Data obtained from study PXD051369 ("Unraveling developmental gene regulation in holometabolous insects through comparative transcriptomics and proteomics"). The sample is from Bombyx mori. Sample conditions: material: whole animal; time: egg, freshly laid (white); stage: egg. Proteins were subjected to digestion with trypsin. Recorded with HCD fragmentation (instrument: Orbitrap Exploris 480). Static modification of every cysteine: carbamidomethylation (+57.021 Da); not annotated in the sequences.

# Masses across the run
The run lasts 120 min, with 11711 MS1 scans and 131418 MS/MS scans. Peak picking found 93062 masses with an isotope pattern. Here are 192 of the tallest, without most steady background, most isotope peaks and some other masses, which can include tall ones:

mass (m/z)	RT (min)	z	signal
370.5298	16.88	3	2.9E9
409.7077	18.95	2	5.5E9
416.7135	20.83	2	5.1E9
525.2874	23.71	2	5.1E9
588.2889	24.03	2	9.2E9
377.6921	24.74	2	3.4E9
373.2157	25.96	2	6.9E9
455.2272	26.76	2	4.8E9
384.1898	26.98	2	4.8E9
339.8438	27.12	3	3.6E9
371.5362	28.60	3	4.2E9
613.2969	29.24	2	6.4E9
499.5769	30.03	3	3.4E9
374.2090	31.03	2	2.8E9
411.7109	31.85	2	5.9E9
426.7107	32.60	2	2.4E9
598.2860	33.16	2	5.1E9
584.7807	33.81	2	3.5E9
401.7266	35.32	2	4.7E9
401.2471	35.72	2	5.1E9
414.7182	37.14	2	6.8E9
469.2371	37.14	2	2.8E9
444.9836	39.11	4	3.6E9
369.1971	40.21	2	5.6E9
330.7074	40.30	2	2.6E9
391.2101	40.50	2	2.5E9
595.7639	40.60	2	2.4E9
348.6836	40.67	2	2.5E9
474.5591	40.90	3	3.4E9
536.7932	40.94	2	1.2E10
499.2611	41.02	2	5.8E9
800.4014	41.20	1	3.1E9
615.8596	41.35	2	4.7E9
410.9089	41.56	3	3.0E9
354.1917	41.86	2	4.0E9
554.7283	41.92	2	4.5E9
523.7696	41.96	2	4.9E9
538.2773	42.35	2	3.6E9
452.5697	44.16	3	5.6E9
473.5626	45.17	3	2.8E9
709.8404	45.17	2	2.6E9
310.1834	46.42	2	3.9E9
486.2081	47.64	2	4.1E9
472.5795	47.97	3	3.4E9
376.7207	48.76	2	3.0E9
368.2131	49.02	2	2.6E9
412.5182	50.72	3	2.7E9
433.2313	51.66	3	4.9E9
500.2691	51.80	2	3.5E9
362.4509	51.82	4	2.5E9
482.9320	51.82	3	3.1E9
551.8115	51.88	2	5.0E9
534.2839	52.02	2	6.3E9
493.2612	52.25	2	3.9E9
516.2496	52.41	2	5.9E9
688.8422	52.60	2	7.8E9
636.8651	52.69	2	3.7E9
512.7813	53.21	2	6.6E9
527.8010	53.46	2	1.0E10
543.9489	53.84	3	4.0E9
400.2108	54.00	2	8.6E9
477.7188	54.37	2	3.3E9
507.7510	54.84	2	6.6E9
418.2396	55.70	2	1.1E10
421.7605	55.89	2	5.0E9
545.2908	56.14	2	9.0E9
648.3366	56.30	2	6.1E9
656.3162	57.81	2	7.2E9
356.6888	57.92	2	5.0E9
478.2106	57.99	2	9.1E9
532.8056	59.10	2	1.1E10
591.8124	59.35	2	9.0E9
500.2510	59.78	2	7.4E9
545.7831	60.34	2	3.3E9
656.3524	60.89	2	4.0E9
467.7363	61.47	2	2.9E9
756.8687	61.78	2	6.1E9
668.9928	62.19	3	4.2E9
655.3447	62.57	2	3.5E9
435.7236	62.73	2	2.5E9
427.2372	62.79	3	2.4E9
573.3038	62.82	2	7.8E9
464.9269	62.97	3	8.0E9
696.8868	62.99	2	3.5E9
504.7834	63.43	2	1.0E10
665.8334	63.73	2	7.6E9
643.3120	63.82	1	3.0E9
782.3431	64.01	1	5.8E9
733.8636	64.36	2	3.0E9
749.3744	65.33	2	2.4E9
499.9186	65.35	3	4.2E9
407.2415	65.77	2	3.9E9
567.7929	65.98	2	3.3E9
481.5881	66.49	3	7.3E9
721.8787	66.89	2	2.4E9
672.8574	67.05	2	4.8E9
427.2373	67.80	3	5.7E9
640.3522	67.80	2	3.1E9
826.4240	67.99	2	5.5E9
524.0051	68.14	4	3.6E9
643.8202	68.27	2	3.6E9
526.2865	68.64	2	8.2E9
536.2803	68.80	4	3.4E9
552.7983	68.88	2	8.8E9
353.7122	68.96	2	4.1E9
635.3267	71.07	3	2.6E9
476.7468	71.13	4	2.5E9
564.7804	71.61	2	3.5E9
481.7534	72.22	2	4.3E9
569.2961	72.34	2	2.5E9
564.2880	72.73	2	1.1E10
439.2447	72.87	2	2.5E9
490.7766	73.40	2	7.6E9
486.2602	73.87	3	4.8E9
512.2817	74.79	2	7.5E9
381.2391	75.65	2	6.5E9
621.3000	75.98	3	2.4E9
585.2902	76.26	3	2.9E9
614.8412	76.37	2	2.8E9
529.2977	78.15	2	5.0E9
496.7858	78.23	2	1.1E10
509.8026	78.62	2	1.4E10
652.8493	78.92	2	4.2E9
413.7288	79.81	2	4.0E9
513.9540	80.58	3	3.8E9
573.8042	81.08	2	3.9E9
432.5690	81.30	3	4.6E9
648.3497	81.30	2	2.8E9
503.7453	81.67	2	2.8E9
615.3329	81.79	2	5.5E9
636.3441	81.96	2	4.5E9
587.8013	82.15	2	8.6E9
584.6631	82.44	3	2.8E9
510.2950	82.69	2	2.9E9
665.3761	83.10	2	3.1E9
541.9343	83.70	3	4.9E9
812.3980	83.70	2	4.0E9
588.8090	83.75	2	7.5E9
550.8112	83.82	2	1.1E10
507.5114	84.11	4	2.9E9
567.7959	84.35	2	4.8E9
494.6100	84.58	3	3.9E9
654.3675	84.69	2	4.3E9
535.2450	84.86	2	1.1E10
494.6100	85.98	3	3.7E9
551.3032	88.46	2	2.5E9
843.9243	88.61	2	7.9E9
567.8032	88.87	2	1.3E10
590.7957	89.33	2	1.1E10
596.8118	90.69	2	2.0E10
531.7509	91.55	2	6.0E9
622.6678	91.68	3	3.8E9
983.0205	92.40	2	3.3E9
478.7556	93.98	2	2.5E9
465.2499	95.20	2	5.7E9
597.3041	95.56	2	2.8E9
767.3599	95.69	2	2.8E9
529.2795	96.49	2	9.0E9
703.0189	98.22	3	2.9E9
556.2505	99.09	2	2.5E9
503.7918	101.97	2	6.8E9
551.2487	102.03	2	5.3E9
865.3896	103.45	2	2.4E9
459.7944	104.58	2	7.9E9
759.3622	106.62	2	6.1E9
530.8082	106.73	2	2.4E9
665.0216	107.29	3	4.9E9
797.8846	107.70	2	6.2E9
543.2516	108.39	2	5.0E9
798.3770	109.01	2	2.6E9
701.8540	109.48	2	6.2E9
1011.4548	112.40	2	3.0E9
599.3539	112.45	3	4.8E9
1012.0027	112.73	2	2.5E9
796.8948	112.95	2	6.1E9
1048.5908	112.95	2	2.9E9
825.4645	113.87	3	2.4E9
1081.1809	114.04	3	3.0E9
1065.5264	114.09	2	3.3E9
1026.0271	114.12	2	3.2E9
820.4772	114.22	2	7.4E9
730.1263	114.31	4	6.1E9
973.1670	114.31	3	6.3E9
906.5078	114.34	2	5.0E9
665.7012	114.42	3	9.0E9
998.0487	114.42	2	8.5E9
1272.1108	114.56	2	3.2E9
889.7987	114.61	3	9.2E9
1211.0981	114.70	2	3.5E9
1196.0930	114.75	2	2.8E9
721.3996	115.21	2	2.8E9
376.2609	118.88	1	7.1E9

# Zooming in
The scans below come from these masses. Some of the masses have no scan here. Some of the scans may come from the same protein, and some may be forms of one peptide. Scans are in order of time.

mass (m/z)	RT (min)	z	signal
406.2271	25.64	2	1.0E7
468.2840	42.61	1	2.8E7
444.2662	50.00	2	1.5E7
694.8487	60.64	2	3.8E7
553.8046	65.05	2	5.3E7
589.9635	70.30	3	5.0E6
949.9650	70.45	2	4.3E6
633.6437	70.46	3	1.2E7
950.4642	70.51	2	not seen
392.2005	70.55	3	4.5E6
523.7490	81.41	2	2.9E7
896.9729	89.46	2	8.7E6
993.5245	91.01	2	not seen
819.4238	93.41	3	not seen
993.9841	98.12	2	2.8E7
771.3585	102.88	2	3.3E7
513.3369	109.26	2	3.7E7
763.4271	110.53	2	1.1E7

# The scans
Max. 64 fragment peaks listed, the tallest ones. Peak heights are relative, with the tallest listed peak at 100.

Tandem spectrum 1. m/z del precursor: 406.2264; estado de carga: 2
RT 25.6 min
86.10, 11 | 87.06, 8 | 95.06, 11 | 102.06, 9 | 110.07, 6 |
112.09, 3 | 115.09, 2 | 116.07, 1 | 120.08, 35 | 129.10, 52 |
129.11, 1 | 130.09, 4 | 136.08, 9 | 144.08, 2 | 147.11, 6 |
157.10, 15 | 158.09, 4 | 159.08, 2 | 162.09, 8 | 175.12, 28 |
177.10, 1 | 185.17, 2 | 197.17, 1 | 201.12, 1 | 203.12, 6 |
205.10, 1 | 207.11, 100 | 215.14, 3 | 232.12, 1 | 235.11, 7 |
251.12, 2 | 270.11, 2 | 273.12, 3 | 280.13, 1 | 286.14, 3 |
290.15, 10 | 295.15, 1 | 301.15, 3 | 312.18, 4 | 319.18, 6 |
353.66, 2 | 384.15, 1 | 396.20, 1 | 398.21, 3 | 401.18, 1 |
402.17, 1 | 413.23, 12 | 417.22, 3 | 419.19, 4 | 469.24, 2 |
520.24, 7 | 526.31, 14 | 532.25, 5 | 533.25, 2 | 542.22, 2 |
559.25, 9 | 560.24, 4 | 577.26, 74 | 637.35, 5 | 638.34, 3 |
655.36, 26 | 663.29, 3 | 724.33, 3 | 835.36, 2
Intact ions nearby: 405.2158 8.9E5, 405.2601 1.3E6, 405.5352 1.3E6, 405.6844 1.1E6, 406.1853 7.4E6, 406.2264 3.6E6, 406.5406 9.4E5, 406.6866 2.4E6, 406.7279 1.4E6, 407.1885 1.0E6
Candidates: {"GVELTHR": 0.85, "none of these": 0.15}
From: Luciferin 4-monooxygenase (101747041, A0A8R1WI92)
Labelled peaks: 175.12 y1; 312.18 y2; 413.23 y3; 526.31 y4; 655.36 y5; 157.10 b2; 286.14 b3; 158.09 y1-NH3; 295.15 y2-NH3; 396.20 y3-NH3; 637.35 y5-H2O; 638.34 y5-NH3; 319.18 y5-H2O++; 129.10 a2; 86.10 imm L/I; 102.06 imm E; 110.07 imm H; 112.09 imm R-NH3; 129.11 imm R

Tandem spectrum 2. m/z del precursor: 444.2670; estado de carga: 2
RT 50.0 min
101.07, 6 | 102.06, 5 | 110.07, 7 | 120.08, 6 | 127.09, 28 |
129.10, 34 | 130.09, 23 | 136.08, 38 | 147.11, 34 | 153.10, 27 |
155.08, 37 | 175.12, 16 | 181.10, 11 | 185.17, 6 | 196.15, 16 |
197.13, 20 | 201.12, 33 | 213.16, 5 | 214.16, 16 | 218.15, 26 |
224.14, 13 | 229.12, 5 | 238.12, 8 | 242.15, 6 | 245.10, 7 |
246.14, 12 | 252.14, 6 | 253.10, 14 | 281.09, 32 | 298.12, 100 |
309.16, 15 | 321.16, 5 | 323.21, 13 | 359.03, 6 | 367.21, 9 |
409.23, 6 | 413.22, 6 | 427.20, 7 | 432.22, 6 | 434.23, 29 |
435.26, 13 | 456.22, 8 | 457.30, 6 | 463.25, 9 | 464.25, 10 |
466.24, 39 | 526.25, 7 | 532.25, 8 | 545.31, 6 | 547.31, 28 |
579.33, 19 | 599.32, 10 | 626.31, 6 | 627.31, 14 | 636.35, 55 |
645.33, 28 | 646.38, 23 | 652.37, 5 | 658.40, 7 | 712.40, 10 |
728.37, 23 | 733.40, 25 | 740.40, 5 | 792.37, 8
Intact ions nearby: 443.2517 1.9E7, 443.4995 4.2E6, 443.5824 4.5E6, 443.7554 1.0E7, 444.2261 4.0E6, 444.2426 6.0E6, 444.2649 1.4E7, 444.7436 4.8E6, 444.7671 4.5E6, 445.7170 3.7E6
Candidates: {"QLVLSEAK": 0.99}
From: Luciferin 4-monooxygenase (101747041, A0A8R1WI92)
Labelled peaks: 147.11 y1; 218.15 y2; 434.23 y4; 547.31 y5; 646.38 y6; 242.15 b2; 129.10 y1-H2O; 130.09 y1-NH3; 201.12 y2-NH3; 224.14 b2-H2O; 323.21 b3-H2O; 652.37 b6-H2O; 101.07 a1; 214.16 a2; 435.26 prec-H2O++; 102.06 imm E

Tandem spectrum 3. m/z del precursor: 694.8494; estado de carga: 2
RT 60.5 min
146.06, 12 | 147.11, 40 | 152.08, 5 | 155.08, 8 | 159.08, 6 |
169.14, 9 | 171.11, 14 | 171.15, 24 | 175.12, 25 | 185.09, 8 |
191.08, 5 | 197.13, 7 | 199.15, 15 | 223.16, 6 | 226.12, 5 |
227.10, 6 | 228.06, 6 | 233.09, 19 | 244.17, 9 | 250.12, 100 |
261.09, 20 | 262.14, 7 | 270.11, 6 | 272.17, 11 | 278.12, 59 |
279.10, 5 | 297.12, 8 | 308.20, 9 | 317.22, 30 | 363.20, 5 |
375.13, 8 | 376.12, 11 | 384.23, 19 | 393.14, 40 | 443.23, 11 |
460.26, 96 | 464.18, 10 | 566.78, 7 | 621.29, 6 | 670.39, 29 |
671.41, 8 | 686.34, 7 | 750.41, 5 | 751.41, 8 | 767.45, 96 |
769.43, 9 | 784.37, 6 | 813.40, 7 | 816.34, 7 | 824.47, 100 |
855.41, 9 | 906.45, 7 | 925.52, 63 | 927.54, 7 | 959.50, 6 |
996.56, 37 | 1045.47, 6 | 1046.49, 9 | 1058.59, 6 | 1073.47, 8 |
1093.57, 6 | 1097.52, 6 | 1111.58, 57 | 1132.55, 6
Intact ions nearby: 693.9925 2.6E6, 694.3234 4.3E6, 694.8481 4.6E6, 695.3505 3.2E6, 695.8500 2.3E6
Candidates: {"NYDATGPPIPSTR": 0.99}
From: Luciferin 4-monooxygenase (101747041, A0A8R1WI92)
Labelled peaks: 175.12 y1; 363.20 y3; 460.26 y4; 670.39 y6; 767.45 y7; 384.23 y7++; 824.47 y8; 925.52 y9; 996.56 y10; 1111.58 y11; 278.12 b2; 393.14 b3; 464.18 b4; 443.23 y4-NH3; 1093.57 y11-H2O; 261.09 b2-NH3; 375.13 b3-H2O; 376.12 b3-NH3; 250.12 a2; 686.34 prec-NH3++; 155.08 internal GP; 159.08 internal TG; 185.09 internal PS; 308.20 internal PPI

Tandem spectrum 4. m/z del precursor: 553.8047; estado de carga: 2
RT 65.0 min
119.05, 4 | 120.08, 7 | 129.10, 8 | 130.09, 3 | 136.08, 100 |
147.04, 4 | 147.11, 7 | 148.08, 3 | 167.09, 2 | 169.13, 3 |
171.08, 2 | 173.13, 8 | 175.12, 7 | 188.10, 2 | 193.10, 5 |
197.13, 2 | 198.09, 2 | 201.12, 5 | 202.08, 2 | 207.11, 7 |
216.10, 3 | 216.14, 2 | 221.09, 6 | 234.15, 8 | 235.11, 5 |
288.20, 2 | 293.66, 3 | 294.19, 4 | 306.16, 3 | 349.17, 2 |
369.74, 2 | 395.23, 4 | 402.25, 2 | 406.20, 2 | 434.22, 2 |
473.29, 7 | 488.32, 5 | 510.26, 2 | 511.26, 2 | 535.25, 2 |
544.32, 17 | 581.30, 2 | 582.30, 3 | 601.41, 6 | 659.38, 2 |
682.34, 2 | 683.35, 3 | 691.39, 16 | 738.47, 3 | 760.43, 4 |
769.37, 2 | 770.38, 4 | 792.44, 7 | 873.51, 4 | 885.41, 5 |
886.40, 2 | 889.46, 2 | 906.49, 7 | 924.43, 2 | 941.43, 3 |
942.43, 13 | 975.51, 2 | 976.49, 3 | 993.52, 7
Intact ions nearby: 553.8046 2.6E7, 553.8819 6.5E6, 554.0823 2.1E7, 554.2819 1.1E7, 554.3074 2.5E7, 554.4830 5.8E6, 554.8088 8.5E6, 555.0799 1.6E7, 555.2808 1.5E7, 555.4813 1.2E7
Candidates: {"LSNTFAANLR": 0.99}
From: Luciferin 4-monooxygenase (101747041, A0A8R1WI92)
Labelled peaks: 175.12 y1; 288.20 y2; 402.25 y3; 473.29 y4; 544.32 y5; 691.39 y6; 792.44 y7; 906.49 y8; 993.52 y9; 201.12 b2; 889.46 y8-NH3; 975.51 y9-H2O; 976.49 y9-NH3; 173.13 a2; 120.08 imm F

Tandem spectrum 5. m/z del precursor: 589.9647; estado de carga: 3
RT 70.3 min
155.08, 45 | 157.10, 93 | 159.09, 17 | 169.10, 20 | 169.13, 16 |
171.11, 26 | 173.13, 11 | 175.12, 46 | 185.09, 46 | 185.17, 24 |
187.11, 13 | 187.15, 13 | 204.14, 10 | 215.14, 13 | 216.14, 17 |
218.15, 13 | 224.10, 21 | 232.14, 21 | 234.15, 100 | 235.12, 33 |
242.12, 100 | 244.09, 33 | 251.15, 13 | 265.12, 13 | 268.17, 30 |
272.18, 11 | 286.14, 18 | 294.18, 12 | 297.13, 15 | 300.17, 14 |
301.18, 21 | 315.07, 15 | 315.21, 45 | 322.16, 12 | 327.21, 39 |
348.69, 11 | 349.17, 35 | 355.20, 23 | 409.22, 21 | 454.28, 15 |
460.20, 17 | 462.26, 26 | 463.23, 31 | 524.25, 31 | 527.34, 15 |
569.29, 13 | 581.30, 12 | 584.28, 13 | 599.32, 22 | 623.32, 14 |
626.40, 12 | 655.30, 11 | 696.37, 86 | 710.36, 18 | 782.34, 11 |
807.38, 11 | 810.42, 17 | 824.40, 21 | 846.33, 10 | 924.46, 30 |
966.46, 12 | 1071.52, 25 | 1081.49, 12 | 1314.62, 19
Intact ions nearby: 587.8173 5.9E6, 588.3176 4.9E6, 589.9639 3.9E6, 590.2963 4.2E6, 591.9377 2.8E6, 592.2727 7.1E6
Candidates: {"SPGLVDQFNNPHIDSK": 0.99}
From: Nuclear pore protein (101742073, A0A8R1WQE3)
Labelled peaks: 234.15 y2; 349.17 y3; 462.26 y4; 599.32 y5; 696.37 y6; 348.69 y6++; 810.42 y7; 924.46 y8; 1071.52 y9; 1314.62 y11; 185.09 b2; 242.12 b3; 355.20 b4; 454.28 b5; 569.29 b6; 710.36 b13++; 216.14 y2-H2O; 581.30 y5-H2O; 224.10 b3-H2O; 157.10 a2; 327.21 a4; 584.28 prec-NH3+++; 155.08 internal PG; 171.11 internal GL; 235.12 internal PH; 244.09 internal DQ; 251.15 internal HI; 268.17 internal PGL; 463.23 internal PHID

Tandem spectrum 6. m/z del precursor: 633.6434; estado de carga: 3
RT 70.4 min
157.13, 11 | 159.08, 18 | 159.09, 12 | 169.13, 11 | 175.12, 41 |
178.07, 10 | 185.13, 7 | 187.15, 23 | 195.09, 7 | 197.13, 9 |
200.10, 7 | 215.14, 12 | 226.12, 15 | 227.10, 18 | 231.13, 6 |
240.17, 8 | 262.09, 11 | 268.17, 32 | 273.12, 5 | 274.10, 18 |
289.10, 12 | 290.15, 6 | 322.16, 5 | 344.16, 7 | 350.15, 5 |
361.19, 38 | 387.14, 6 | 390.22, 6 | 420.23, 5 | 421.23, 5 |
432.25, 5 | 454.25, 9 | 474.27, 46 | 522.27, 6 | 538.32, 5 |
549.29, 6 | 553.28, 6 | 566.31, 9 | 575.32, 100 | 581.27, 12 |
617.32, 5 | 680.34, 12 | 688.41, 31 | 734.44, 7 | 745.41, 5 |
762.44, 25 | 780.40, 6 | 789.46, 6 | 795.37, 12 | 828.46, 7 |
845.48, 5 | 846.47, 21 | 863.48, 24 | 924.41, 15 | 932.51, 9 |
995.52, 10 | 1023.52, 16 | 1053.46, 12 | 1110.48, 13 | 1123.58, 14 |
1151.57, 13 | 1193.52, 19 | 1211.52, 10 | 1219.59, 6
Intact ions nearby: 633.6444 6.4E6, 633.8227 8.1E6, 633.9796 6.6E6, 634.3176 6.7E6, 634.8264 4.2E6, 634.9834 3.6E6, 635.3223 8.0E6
Candidates: {"TGDLGHVDEEGTLTIADR": 0.99}
From: Luciferin 4-monooxygenase (101747041, A0A8R1WI92)
Labelled peaks: 175.12 y1; 290.15 y2; 361.19 y3; 474.27 y4; 575.32 y5; 688.41 y6; 789.46 y7; 846.47 y8; 1219.59 y11; 159.08 b2; 274.10 b3; 581.27 b6; 680.34 b7; 795.37 b8; 924.41 b9; 1053.46 b10; 1110.48 b11; 1211.52 b12; 273.12 y2-NH3; 344.16 y3-NH3; 828.46 y8-H2O; 1193.52 b12-H2O; 553.28 a6; 157.13 internal IA-CO; 185.13 internal IA; 187.15 internal TL-CO; 195.09 internal GH; 197.13 internal TL-H2O; 215.14 internal TL

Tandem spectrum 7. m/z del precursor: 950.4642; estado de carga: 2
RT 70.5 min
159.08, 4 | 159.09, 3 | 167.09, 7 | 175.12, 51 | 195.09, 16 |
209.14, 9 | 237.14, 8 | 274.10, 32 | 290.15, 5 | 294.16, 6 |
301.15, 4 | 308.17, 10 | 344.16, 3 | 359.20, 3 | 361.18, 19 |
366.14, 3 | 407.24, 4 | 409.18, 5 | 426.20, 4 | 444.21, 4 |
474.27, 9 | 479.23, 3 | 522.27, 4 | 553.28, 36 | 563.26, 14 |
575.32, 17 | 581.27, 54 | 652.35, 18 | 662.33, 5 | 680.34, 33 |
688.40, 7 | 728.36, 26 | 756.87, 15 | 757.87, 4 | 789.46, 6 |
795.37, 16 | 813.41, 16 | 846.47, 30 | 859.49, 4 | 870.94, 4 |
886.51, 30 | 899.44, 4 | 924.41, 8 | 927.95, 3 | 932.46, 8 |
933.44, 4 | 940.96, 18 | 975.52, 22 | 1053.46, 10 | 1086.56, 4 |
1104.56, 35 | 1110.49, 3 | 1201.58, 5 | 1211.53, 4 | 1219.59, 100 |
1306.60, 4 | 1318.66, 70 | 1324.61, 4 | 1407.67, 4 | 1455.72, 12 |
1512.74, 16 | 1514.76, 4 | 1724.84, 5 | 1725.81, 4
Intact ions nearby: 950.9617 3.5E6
Candidates: {"TGDLGHVDEEGTLTIADR picked at isotope +1": 0.99}
From: Luciferin 4-monooxygenase (101747041, A0A8R1WI92)
Labelled peaks: 175.12 y1; 290.15 y2; 361.18 y3; 474.27 y4; 575.32 y5; 688.40 y6; 789.46 y7; 846.47 y8; 975.52 y9; 1104.56 y10; 1219.59 y11; 1318.66 y12; 1455.72 y13; 728.36 y13++; 1512.74 y14; 756.87 y14++; 813.41 y15++; 870.94 y16++; 899.44 y17++; 159.08 b2; 274.10 b3; 444.21 b5; 581.27 b6; 680.34 b7; 795.37 b8; 924.41 b9; 1053.46 b10; 1110.49 b11; 1211.53 b12; 1324.61 b13; 344.16 y3-NH3; 1201.58 y11-H2O; 426.20 b5-H2O; 563.26 b6-H2O; 662.33 b7-H2O; 1306.60 b13-H2O; 553.28 a6; 652.35 a7; 940.96 prec-H2O++; 167.09 internal GH-CO; 195.09 internal GH; 209.14 internal HV-CO; 237.14 internal HV; 294.16 internal GHV; 308.17 internal LGH; 407.24 internal LGHV; 409.18 internal GHVD

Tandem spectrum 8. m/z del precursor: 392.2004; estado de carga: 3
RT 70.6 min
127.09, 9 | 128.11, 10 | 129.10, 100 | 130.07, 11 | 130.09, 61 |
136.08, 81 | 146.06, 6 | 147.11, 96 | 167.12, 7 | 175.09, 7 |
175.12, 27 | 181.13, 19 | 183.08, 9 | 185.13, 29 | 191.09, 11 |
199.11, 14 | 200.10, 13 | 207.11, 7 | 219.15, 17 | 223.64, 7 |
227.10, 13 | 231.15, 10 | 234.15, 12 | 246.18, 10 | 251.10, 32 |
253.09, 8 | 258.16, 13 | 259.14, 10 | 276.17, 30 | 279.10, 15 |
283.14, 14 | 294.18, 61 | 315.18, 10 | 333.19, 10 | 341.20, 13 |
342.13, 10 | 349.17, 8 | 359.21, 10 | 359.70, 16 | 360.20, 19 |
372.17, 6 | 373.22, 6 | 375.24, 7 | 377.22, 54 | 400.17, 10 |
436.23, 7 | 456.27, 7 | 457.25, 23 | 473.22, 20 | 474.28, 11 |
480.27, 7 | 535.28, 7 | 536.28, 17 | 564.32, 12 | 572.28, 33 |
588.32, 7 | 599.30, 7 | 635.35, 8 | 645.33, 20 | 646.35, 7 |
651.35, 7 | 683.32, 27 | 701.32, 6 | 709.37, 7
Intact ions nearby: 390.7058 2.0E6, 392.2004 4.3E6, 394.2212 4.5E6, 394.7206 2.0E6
Candidates: {"KFTPEDYFK": 0.99}
From: Luciferin 4-monooxygenase (101747041, A0A8R1WI92)
Labelled peaks: 147.11 y1; 294.18 y2; 457.25 y3; 572.28 y4; 701.32 y5; 276.17 b2; 377.22 b3; 129.10 y1-H2O; 130.09 y1-NH3; 258.16 b2-H2O; 259.14 b2-NH3; 359.21 b3-H2O; 360.20 b3-NH3; 456.27 b4-H2O; 199.11 internal TP; 227.10 internal PE; 251.10 internal DY-CO; 279.10 internal DY; 342.13 internal PED; 136.08 imm Y

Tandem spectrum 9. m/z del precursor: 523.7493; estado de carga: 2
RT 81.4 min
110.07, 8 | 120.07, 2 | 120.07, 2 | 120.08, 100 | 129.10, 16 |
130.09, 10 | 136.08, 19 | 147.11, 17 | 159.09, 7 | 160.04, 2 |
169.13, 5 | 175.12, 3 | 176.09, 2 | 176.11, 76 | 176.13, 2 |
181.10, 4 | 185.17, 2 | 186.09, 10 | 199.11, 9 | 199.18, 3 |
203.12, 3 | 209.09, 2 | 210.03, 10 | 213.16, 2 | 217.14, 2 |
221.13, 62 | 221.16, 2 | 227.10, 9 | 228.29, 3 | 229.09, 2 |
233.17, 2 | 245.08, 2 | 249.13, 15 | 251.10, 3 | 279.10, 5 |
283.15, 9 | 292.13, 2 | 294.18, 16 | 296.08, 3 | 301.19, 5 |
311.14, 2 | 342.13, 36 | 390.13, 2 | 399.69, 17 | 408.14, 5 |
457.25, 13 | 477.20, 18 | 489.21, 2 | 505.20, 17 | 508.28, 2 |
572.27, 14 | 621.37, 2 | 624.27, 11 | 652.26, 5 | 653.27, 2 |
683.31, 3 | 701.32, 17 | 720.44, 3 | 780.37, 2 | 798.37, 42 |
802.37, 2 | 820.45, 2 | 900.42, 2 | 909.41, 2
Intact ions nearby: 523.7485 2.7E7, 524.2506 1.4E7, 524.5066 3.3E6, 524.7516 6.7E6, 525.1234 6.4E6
Against scan 8, the neutral mass is about 128.10 Da lighter. Recurring here: that scan's y1, y2, y3, y4 and y5. Shifted by that mass: that scan's b3 to 249.13 (b2 here).
Candidates: {"FTPEDYFK": 0.99}
From: Luciferin 4-monooxygenase (101747041, A0A8R1WI92)
Labelled peaks: 147.11 y1; 294.18 y2; 457.25 y3; 572.27 y4; 701.32 y5; 798.37 y6; 399.69 y6++; 249.13 b2; 129.10 y1-H2O; 130.09 y1-NH3; 683.31 y5-H2O; 780.37 y6-H2O; 221.13 a2; 181.10 internal TP-H2O; 199.11 internal TP; 209.09 internal PE-H2O; 227.10 internal PE; 245.08 internal ED; 251.10 internal DY-CO; 279.10 internal DY; 283.15 internal YF-CO; 311.14 internal YF; 342.13 internal PED; 390.13 internal EDY-H2O; 408.14 internal EDY; 505.20 internal PEDY; 120.08 imm F; 136.08 imm Y
Further peaks fit a co-eluting peptide: GNGVVIVDFK/2 at m/z 524.30, with 229.09 b3; 508.28 y4; 621.37 y5; 720.44 y6

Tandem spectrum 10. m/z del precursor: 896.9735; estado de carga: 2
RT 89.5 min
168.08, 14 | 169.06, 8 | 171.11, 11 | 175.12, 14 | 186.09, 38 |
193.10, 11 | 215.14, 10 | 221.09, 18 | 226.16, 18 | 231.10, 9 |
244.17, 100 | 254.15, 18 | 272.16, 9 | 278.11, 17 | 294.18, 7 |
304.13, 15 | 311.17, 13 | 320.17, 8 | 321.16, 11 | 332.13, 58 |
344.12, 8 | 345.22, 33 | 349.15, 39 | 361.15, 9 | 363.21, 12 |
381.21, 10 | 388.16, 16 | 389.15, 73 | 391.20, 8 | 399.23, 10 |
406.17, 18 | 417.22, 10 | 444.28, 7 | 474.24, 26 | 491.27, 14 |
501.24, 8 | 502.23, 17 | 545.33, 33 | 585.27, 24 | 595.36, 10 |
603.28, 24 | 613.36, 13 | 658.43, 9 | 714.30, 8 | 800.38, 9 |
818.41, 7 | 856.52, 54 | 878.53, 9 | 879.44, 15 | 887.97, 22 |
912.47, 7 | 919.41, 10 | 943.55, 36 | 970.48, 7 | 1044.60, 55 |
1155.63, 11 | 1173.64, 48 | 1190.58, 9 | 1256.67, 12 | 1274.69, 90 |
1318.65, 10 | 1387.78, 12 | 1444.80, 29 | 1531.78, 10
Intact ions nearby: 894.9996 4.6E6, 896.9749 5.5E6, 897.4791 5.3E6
Candidates: {"QGYGLTETSPTISLTPK": 0.99}
From: Luciferin 4-monooxygenase (101747041, A0A8R1WI92)
Labelled peaks: 244.17 y2; 345.22 y3; 545.33 y5; 856.52 y8; 943.55 y9; 1044.60 y10; 1173.64 y11; 1274.69 y12; 1387.78 y13; 1444.80 y14; 186.09 b2; 349.15 b3; 406.17 b4; 226.16 y2-H2O; 1155.63 y11-H2O; 1256.67 y12-H2O; 168.08 b2-H2O; 169.06 b2-NH3; 332.13 b3-NH3; 388.16 b4-H2O; 389.15 b4-NH3; 502.23 b5-NH3; 603.28 b6-NH3; 919.41 b9-H2O; 1531.78 b15-H2O; 321.16 a3; 887.97 prec-H2O++; 171.11 internal GL; 193.10 internal GY-CO; 215.14 internal LT; 221.09 internal GY; 231.10 internal TE; 254.15 internal GLT-H2O; 272.16 internal GLT; 278.11 internal GYG; 391.20 internal GYGL; 613.36 internal PTISLT

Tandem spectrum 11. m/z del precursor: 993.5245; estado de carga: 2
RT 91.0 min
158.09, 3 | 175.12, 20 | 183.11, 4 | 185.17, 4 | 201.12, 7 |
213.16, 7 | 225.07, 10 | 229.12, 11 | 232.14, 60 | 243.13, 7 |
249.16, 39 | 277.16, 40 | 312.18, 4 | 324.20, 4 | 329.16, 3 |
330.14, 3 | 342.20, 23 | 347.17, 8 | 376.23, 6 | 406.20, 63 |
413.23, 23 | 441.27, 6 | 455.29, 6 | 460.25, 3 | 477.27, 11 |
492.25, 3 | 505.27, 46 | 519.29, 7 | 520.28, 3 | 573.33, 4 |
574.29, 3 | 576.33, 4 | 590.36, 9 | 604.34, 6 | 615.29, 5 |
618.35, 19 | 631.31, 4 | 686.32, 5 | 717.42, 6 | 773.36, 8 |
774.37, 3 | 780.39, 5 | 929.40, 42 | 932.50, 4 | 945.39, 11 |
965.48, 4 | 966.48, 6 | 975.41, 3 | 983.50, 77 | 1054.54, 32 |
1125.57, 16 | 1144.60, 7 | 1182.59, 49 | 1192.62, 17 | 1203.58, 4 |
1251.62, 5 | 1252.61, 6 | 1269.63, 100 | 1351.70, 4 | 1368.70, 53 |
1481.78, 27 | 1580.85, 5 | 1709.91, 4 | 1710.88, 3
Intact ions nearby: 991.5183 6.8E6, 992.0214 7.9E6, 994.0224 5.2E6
Candidates: {"YIEVLVSGAAPLSASDTHR": 0.99}
From: Luciferin 4-monooxygenase (101747041, A0A8R1WI92)
Labelled peaks: 175.12 y1; 312.18 y2; 413.23 y3; 615.29 y5; 773.36 y7; 983.50 y9; 492.25 y9++; 1054.54 y10; 1125.57 y11; 1182.59 y12; 1269.63 y13; 1368.70 y14; 1481.78 y15; 1580.85 y16; 277.16 b2; 406.20 b3; 505.27 b4; 618.35 b5; 717.42 b6; 158.09 y1-NH3; 965.48 y9-H2O; 966.48 y9-NH3; 1251.62 y13-H2O; 249.16 a2; 477.27 a4; 590.36 a5; 183.11 internal LS-H2O; 185.17 internal VL-CO; 201.12 internal LS; 213.16 internal VL; 229.12 internal EV; 243.13 internal IE; 324.20 internal IEV-H2O; 342.20 internal IEV; 441.27 internal EVLV; 455.29 internal IEVL

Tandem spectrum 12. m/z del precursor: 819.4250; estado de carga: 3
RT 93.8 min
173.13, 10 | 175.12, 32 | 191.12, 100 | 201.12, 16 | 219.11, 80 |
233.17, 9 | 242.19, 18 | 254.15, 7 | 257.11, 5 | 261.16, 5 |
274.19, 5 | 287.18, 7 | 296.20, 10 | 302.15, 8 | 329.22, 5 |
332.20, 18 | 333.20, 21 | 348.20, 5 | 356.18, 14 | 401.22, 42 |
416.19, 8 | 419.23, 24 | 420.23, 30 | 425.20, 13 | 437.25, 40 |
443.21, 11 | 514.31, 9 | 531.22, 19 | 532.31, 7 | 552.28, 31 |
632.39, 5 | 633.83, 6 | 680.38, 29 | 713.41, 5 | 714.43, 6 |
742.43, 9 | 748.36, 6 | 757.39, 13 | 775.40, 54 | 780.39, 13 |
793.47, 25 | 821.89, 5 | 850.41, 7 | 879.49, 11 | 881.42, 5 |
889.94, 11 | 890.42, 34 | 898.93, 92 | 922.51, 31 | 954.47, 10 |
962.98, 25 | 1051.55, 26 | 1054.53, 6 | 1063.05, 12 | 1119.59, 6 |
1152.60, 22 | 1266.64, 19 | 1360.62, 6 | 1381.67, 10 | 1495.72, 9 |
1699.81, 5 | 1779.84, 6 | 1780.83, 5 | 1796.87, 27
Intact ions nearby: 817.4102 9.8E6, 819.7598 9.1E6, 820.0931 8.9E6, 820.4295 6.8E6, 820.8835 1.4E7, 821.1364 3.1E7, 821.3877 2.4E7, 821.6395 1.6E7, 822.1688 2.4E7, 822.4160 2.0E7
Candidates: {"AFISLKPGFNDNSE[Methyl]ELKDYVR": 0.55, "none of these": 0.45}
From: Luciferin 4-monooxygenase (101747041, A0A8R1WI92), if the peptide is right
Labelled peaks: 175.12 y1; 274.19 y2; 437.25 y3; 552.28 y4; 680.38 y5; 793.47 y6; 922.51 y7; 1152.60 y9; 1266.64 y10; 633.83 y10++; 1381.67 y11; 1495.72 y12; 748.36 y12++; 821.89 y13++; 1699.81 y14; 850.41 y14++; 1796.87 y15; 898.93 y15++; 962.98 y16++; 1063.05 y18++; 1119.59 y19++; 219.11 b2; 332.20 b3; 419.23 b4; 532.31 b5; 420.23 y3-NH3; 1779.84 y15-NH3; 889.94 y15-H2O++; 890.42 y15-NH3++; 954.47 y16-NH3++; 1054.53 y18-NH3++; 401.22 b4-H2O; 514.31 b5-H2O; 191.12 a2; 173.13 internal IS-CO; 201.12 internal IS; 233.17 internal FI-CO; 242.19 internal LK; 261.16 internal FI; 302.15 internal PGF; 329.22 internal SLK; 416.19 internal PGFN; 531.22 internal PGFND

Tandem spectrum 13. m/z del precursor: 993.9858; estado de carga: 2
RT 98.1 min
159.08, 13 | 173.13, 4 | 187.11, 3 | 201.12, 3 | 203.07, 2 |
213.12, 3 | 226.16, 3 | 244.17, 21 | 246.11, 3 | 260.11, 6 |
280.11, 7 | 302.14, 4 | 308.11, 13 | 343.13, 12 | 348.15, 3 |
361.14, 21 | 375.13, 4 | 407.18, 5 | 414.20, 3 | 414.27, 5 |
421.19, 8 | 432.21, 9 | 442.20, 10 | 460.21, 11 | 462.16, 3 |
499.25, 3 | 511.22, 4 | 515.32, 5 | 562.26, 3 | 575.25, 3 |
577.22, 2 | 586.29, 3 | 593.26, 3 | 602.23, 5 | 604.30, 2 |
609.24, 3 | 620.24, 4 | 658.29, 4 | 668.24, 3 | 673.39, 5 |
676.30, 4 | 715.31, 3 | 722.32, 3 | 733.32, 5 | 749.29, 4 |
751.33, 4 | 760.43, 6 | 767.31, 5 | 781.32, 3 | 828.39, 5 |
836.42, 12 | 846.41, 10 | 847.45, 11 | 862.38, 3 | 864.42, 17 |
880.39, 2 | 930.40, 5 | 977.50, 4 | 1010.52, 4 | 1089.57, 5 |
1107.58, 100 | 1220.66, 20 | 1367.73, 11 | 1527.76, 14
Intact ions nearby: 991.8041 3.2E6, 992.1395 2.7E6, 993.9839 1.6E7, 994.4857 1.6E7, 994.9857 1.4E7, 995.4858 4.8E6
Candidates: {"SASDVCFLPYSSGTTGLPK": 0.99}
From: Luciferin 4-monooxygenase (101747041, A0A8R1WI92)
Labelled peaks: 244.17 y2; 414.27 y4; 515.32 y5; 673.39 y7; 760.43 y8; 1010.52 y10; 1107.58 y11; 1220.66 y12; 1367.73 y13; 1527.76 y14; 159.08 b2; 246.11 b3; 361.14 b4; 460.21 b5; 620.24 b6; 767.31 b7; 880.39 b8; 226.16 y2-H2O; 1089.57 y11-H2O; 343.13 b4-H2O; 442.20 b5-H2O; 602.23 b6-H2O; 749.29 b7-H2O; 862.38 b8-H2O; 432.21 a5; 203.07 internal SD; 260.11 internal VC; 280.11 internal CF-CO; 302.14 internal SDV; 308.11 internal CF; 407.18 internal VCF; 421.19 internal CFL

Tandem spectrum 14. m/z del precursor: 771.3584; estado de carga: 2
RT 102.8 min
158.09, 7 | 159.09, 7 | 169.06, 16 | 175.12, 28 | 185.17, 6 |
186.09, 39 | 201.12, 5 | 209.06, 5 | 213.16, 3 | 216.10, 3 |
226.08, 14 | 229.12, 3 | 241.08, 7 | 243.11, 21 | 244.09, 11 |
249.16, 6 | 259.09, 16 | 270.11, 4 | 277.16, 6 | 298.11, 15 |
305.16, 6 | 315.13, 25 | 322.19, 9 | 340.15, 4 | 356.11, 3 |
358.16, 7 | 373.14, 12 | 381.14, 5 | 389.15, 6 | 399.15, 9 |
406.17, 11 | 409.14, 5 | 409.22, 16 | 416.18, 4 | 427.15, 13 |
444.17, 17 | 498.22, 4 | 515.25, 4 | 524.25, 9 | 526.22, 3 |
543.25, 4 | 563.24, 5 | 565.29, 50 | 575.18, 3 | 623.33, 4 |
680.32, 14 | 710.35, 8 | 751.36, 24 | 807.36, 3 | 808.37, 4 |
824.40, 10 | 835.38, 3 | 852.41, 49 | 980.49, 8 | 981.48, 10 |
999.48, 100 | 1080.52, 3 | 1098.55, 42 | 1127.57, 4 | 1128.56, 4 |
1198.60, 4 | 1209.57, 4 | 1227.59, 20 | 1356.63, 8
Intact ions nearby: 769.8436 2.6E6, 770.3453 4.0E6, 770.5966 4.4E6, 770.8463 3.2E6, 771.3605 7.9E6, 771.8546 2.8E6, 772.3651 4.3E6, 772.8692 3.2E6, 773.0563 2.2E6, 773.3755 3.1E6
Candidates: {"ANEEVFTADGWFR": 0.99}
From: Luciferin 4-monooxygenase (101747041, A0A8R1WI92)
Labelled peaks: 175.12 y1; 322.19 y2; 565.29 y4; 680.32 y5; 751.36 y6; 852.41 y7; 999.48 y8; 1098.55 y9; 1227.59 y10; 1356.63 y11; 186.09 b2; 315.13 b3; 444.17 b4; 543.25 b5; 305.16 y2-NH3; 835.38 y7-NH3; 1209.57 y10-H2O; 169.06 b2-NH3; 298.11 b3-NH3; 427.15 b4-NH3; 526.22 b5-NH3; 158.09 a2; 416.18 a4; 515.25 a5; 201.12 internal EV-CO; 229.12 internal EV; 241.08 internal EE-H2O; 259.09 internal EE; 340.15 internal EEV-H2O; 358.16 internal EEV; 373.14 internal NEE; 159.09 imm W

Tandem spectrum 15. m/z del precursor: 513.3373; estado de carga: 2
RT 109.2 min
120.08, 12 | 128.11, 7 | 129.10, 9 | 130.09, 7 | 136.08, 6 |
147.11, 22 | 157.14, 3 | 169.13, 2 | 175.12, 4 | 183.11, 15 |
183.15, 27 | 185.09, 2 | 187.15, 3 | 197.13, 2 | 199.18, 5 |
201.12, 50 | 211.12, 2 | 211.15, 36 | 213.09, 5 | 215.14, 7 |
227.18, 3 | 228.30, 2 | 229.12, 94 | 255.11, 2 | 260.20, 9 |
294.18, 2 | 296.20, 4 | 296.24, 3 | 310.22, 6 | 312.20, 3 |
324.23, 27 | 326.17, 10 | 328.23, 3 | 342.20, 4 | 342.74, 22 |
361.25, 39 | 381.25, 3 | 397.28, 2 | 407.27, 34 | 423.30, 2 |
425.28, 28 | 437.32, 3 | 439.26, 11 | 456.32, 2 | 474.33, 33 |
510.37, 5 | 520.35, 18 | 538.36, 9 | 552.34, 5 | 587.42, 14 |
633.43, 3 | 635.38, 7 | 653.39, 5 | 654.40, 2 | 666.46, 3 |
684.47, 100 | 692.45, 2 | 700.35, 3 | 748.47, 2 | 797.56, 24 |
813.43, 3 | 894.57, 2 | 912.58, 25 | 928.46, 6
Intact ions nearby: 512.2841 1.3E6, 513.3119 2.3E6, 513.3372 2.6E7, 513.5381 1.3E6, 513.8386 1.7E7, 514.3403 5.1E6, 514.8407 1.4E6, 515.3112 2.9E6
Candidates: {"IDLPIITIK": 0.99}
From: Luciferin 4-monooxygenase (101747041, A0A8R1WI92)
Labelled peaks: 147.11 y1; 260.20 y2; 361.25 y3; 474.33 y4; 587.42 y5; 684.47 y6; 342.74 y6++; 797.56 y7; 912.58 y8; 229.12 b2; 342.20 b3; 439.26 b4; 552.34 b5; 129.10 y1-H2O; 130.09 y1-NH3; 456.32 y4-H2O; 666.46 y6-H2O; 894.57 y8-H2O; 748.47 b7-H2O; 201.12 a2; 183.15 internal LP-CO; 187.15 internal IT-CO; 197.13 internal IT-H2O; 199.18 internal II-CO; 211.15 internal LP; 215.14 internal IT; 227.18 internal II; 310.22 internal IIT-H2O; 324.23 internal LPI; 326.17 internal DLP; 328.23 internal IIT; 425.28 internal PIIT; 437.32 internal LPII; 538.36 internal PIITI

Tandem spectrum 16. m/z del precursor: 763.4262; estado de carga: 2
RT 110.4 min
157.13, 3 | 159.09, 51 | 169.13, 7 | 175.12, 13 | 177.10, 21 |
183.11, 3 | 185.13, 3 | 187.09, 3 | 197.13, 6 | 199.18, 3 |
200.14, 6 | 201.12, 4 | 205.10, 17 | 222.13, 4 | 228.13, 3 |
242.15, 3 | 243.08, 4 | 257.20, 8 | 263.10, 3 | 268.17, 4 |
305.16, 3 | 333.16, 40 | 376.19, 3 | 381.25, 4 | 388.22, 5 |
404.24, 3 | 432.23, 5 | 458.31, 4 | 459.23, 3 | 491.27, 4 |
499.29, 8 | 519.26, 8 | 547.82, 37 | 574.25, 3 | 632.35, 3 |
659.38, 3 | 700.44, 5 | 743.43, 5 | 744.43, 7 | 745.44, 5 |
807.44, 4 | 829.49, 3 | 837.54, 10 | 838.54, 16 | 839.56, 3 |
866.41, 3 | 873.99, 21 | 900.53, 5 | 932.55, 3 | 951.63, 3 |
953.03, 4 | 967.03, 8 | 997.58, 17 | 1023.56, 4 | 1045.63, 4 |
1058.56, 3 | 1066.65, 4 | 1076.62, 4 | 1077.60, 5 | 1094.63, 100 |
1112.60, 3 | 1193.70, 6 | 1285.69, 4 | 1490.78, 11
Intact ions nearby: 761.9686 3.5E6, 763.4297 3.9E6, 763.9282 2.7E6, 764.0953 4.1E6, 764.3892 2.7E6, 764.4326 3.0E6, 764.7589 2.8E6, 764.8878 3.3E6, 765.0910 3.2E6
Candidates: {"GFQVPPAELEAVLR": 0.99}
From: Luciferin 4-monooxygenase (101747041, A0A8R1WI92)
Labelled peaks: 175.12 y1; 458.31 y4; 700.44 y6; 829.49 y7; 900.53 y8; 997.58 y9; 499.29 y9++; 1094.63 y10; 547.82 y10++; 1193.70 y11; 205.10 b2; 333.16 b3; 432.23 b4; 1076.62 y10-H2O; 1077.60 y10-NH3; 187.09 b2-H2O; 177.10 a2; 305.16 a3; 404.24 a4; 169.13 internal VP-CO; 197.13 internal VP; 200.14 internal QV-CO; 228.13 internal QV

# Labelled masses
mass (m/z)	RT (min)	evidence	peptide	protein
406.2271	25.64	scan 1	GVELTHR	Luciferin 4-monooxygenase (A0A8R1WI92)
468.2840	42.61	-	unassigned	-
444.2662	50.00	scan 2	QLVLSEAK	Luciferin 4-monooxygenase (A0A8R1WI92)
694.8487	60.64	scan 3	NYDATGPPIPSTR	Luciferin 4-monooxygenase (A0A8R1WI92)
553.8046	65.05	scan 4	LSNTFAANLR	Luciferin 4-monooxygenase (A0A8R1WI92)
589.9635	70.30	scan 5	SPGLVDQFNNPHIDSK	Nuclear pore protein (A0A8R1WQE3)
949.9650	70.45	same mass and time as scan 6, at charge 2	TGDLGHVDEEGTLTIADR	Luciferin 4-monooxygenase (A0A8R1WI92)
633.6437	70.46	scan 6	TGDLGHVDEEGTLTIADR	Luciferin 4-monooxygenase (A0A8R1WI92)
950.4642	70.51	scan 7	TGDLGHVDEEGTLTIADR picked at isotope +1	Luciferin 4-monooxygenase (A0A8R1WI92)
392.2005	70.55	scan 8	KFTPEDYFK	Luciferin 4-monooxygenase (A0A8R1WI92)
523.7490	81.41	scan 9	FTPEDYFK	Luciferin 4-monooxygenase (A0A8R1WI92)
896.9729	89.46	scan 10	QGYGLTETSPTISLTPK	Luciferin 4-monooxygenase (A0A8R1WI92)
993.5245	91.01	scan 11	YIEVLVSGAAPLSASDTHR	Luciferin 4-monooxygenase (A0A8R1WI92)
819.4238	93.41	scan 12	AFISLKPGFNDNSE[Methyl]ELKDYVR (uncertain)	Luciferin 4-monooxygenase (A0A8R1WI92), if the peptide is right
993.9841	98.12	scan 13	SASDVCFLPYSSGTTGLPK	Luciferin 4-monooxygenase (A0A8R1WI92)
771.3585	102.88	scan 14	ANEEVFTADGWFR	Luciferin 4-monooxygenase (A0A8R1WI92)
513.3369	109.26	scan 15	IDLPIITIK	Luciferin 4-monooxygenase (A0A8R1WI92)
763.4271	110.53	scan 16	GFQVPPAELEAVLR	Luciferin 4-monooxygenase (A0A8R1WI92)

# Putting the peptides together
- Scans 1, 2, 3, 4, 6, 7, 8, 9, 10, 11, 13, 14, 15 and 16: 13 peptides of Luciferin 4-monooxygenase (101747041, A0A8R1WI92). These scans cover residues 77-86, 136-143, 164-172, 205-230, 289-297, 330-348, 361-377, 382-394, 430-460 and 469-482 of its 563 residues. Scan 12 may belong here too.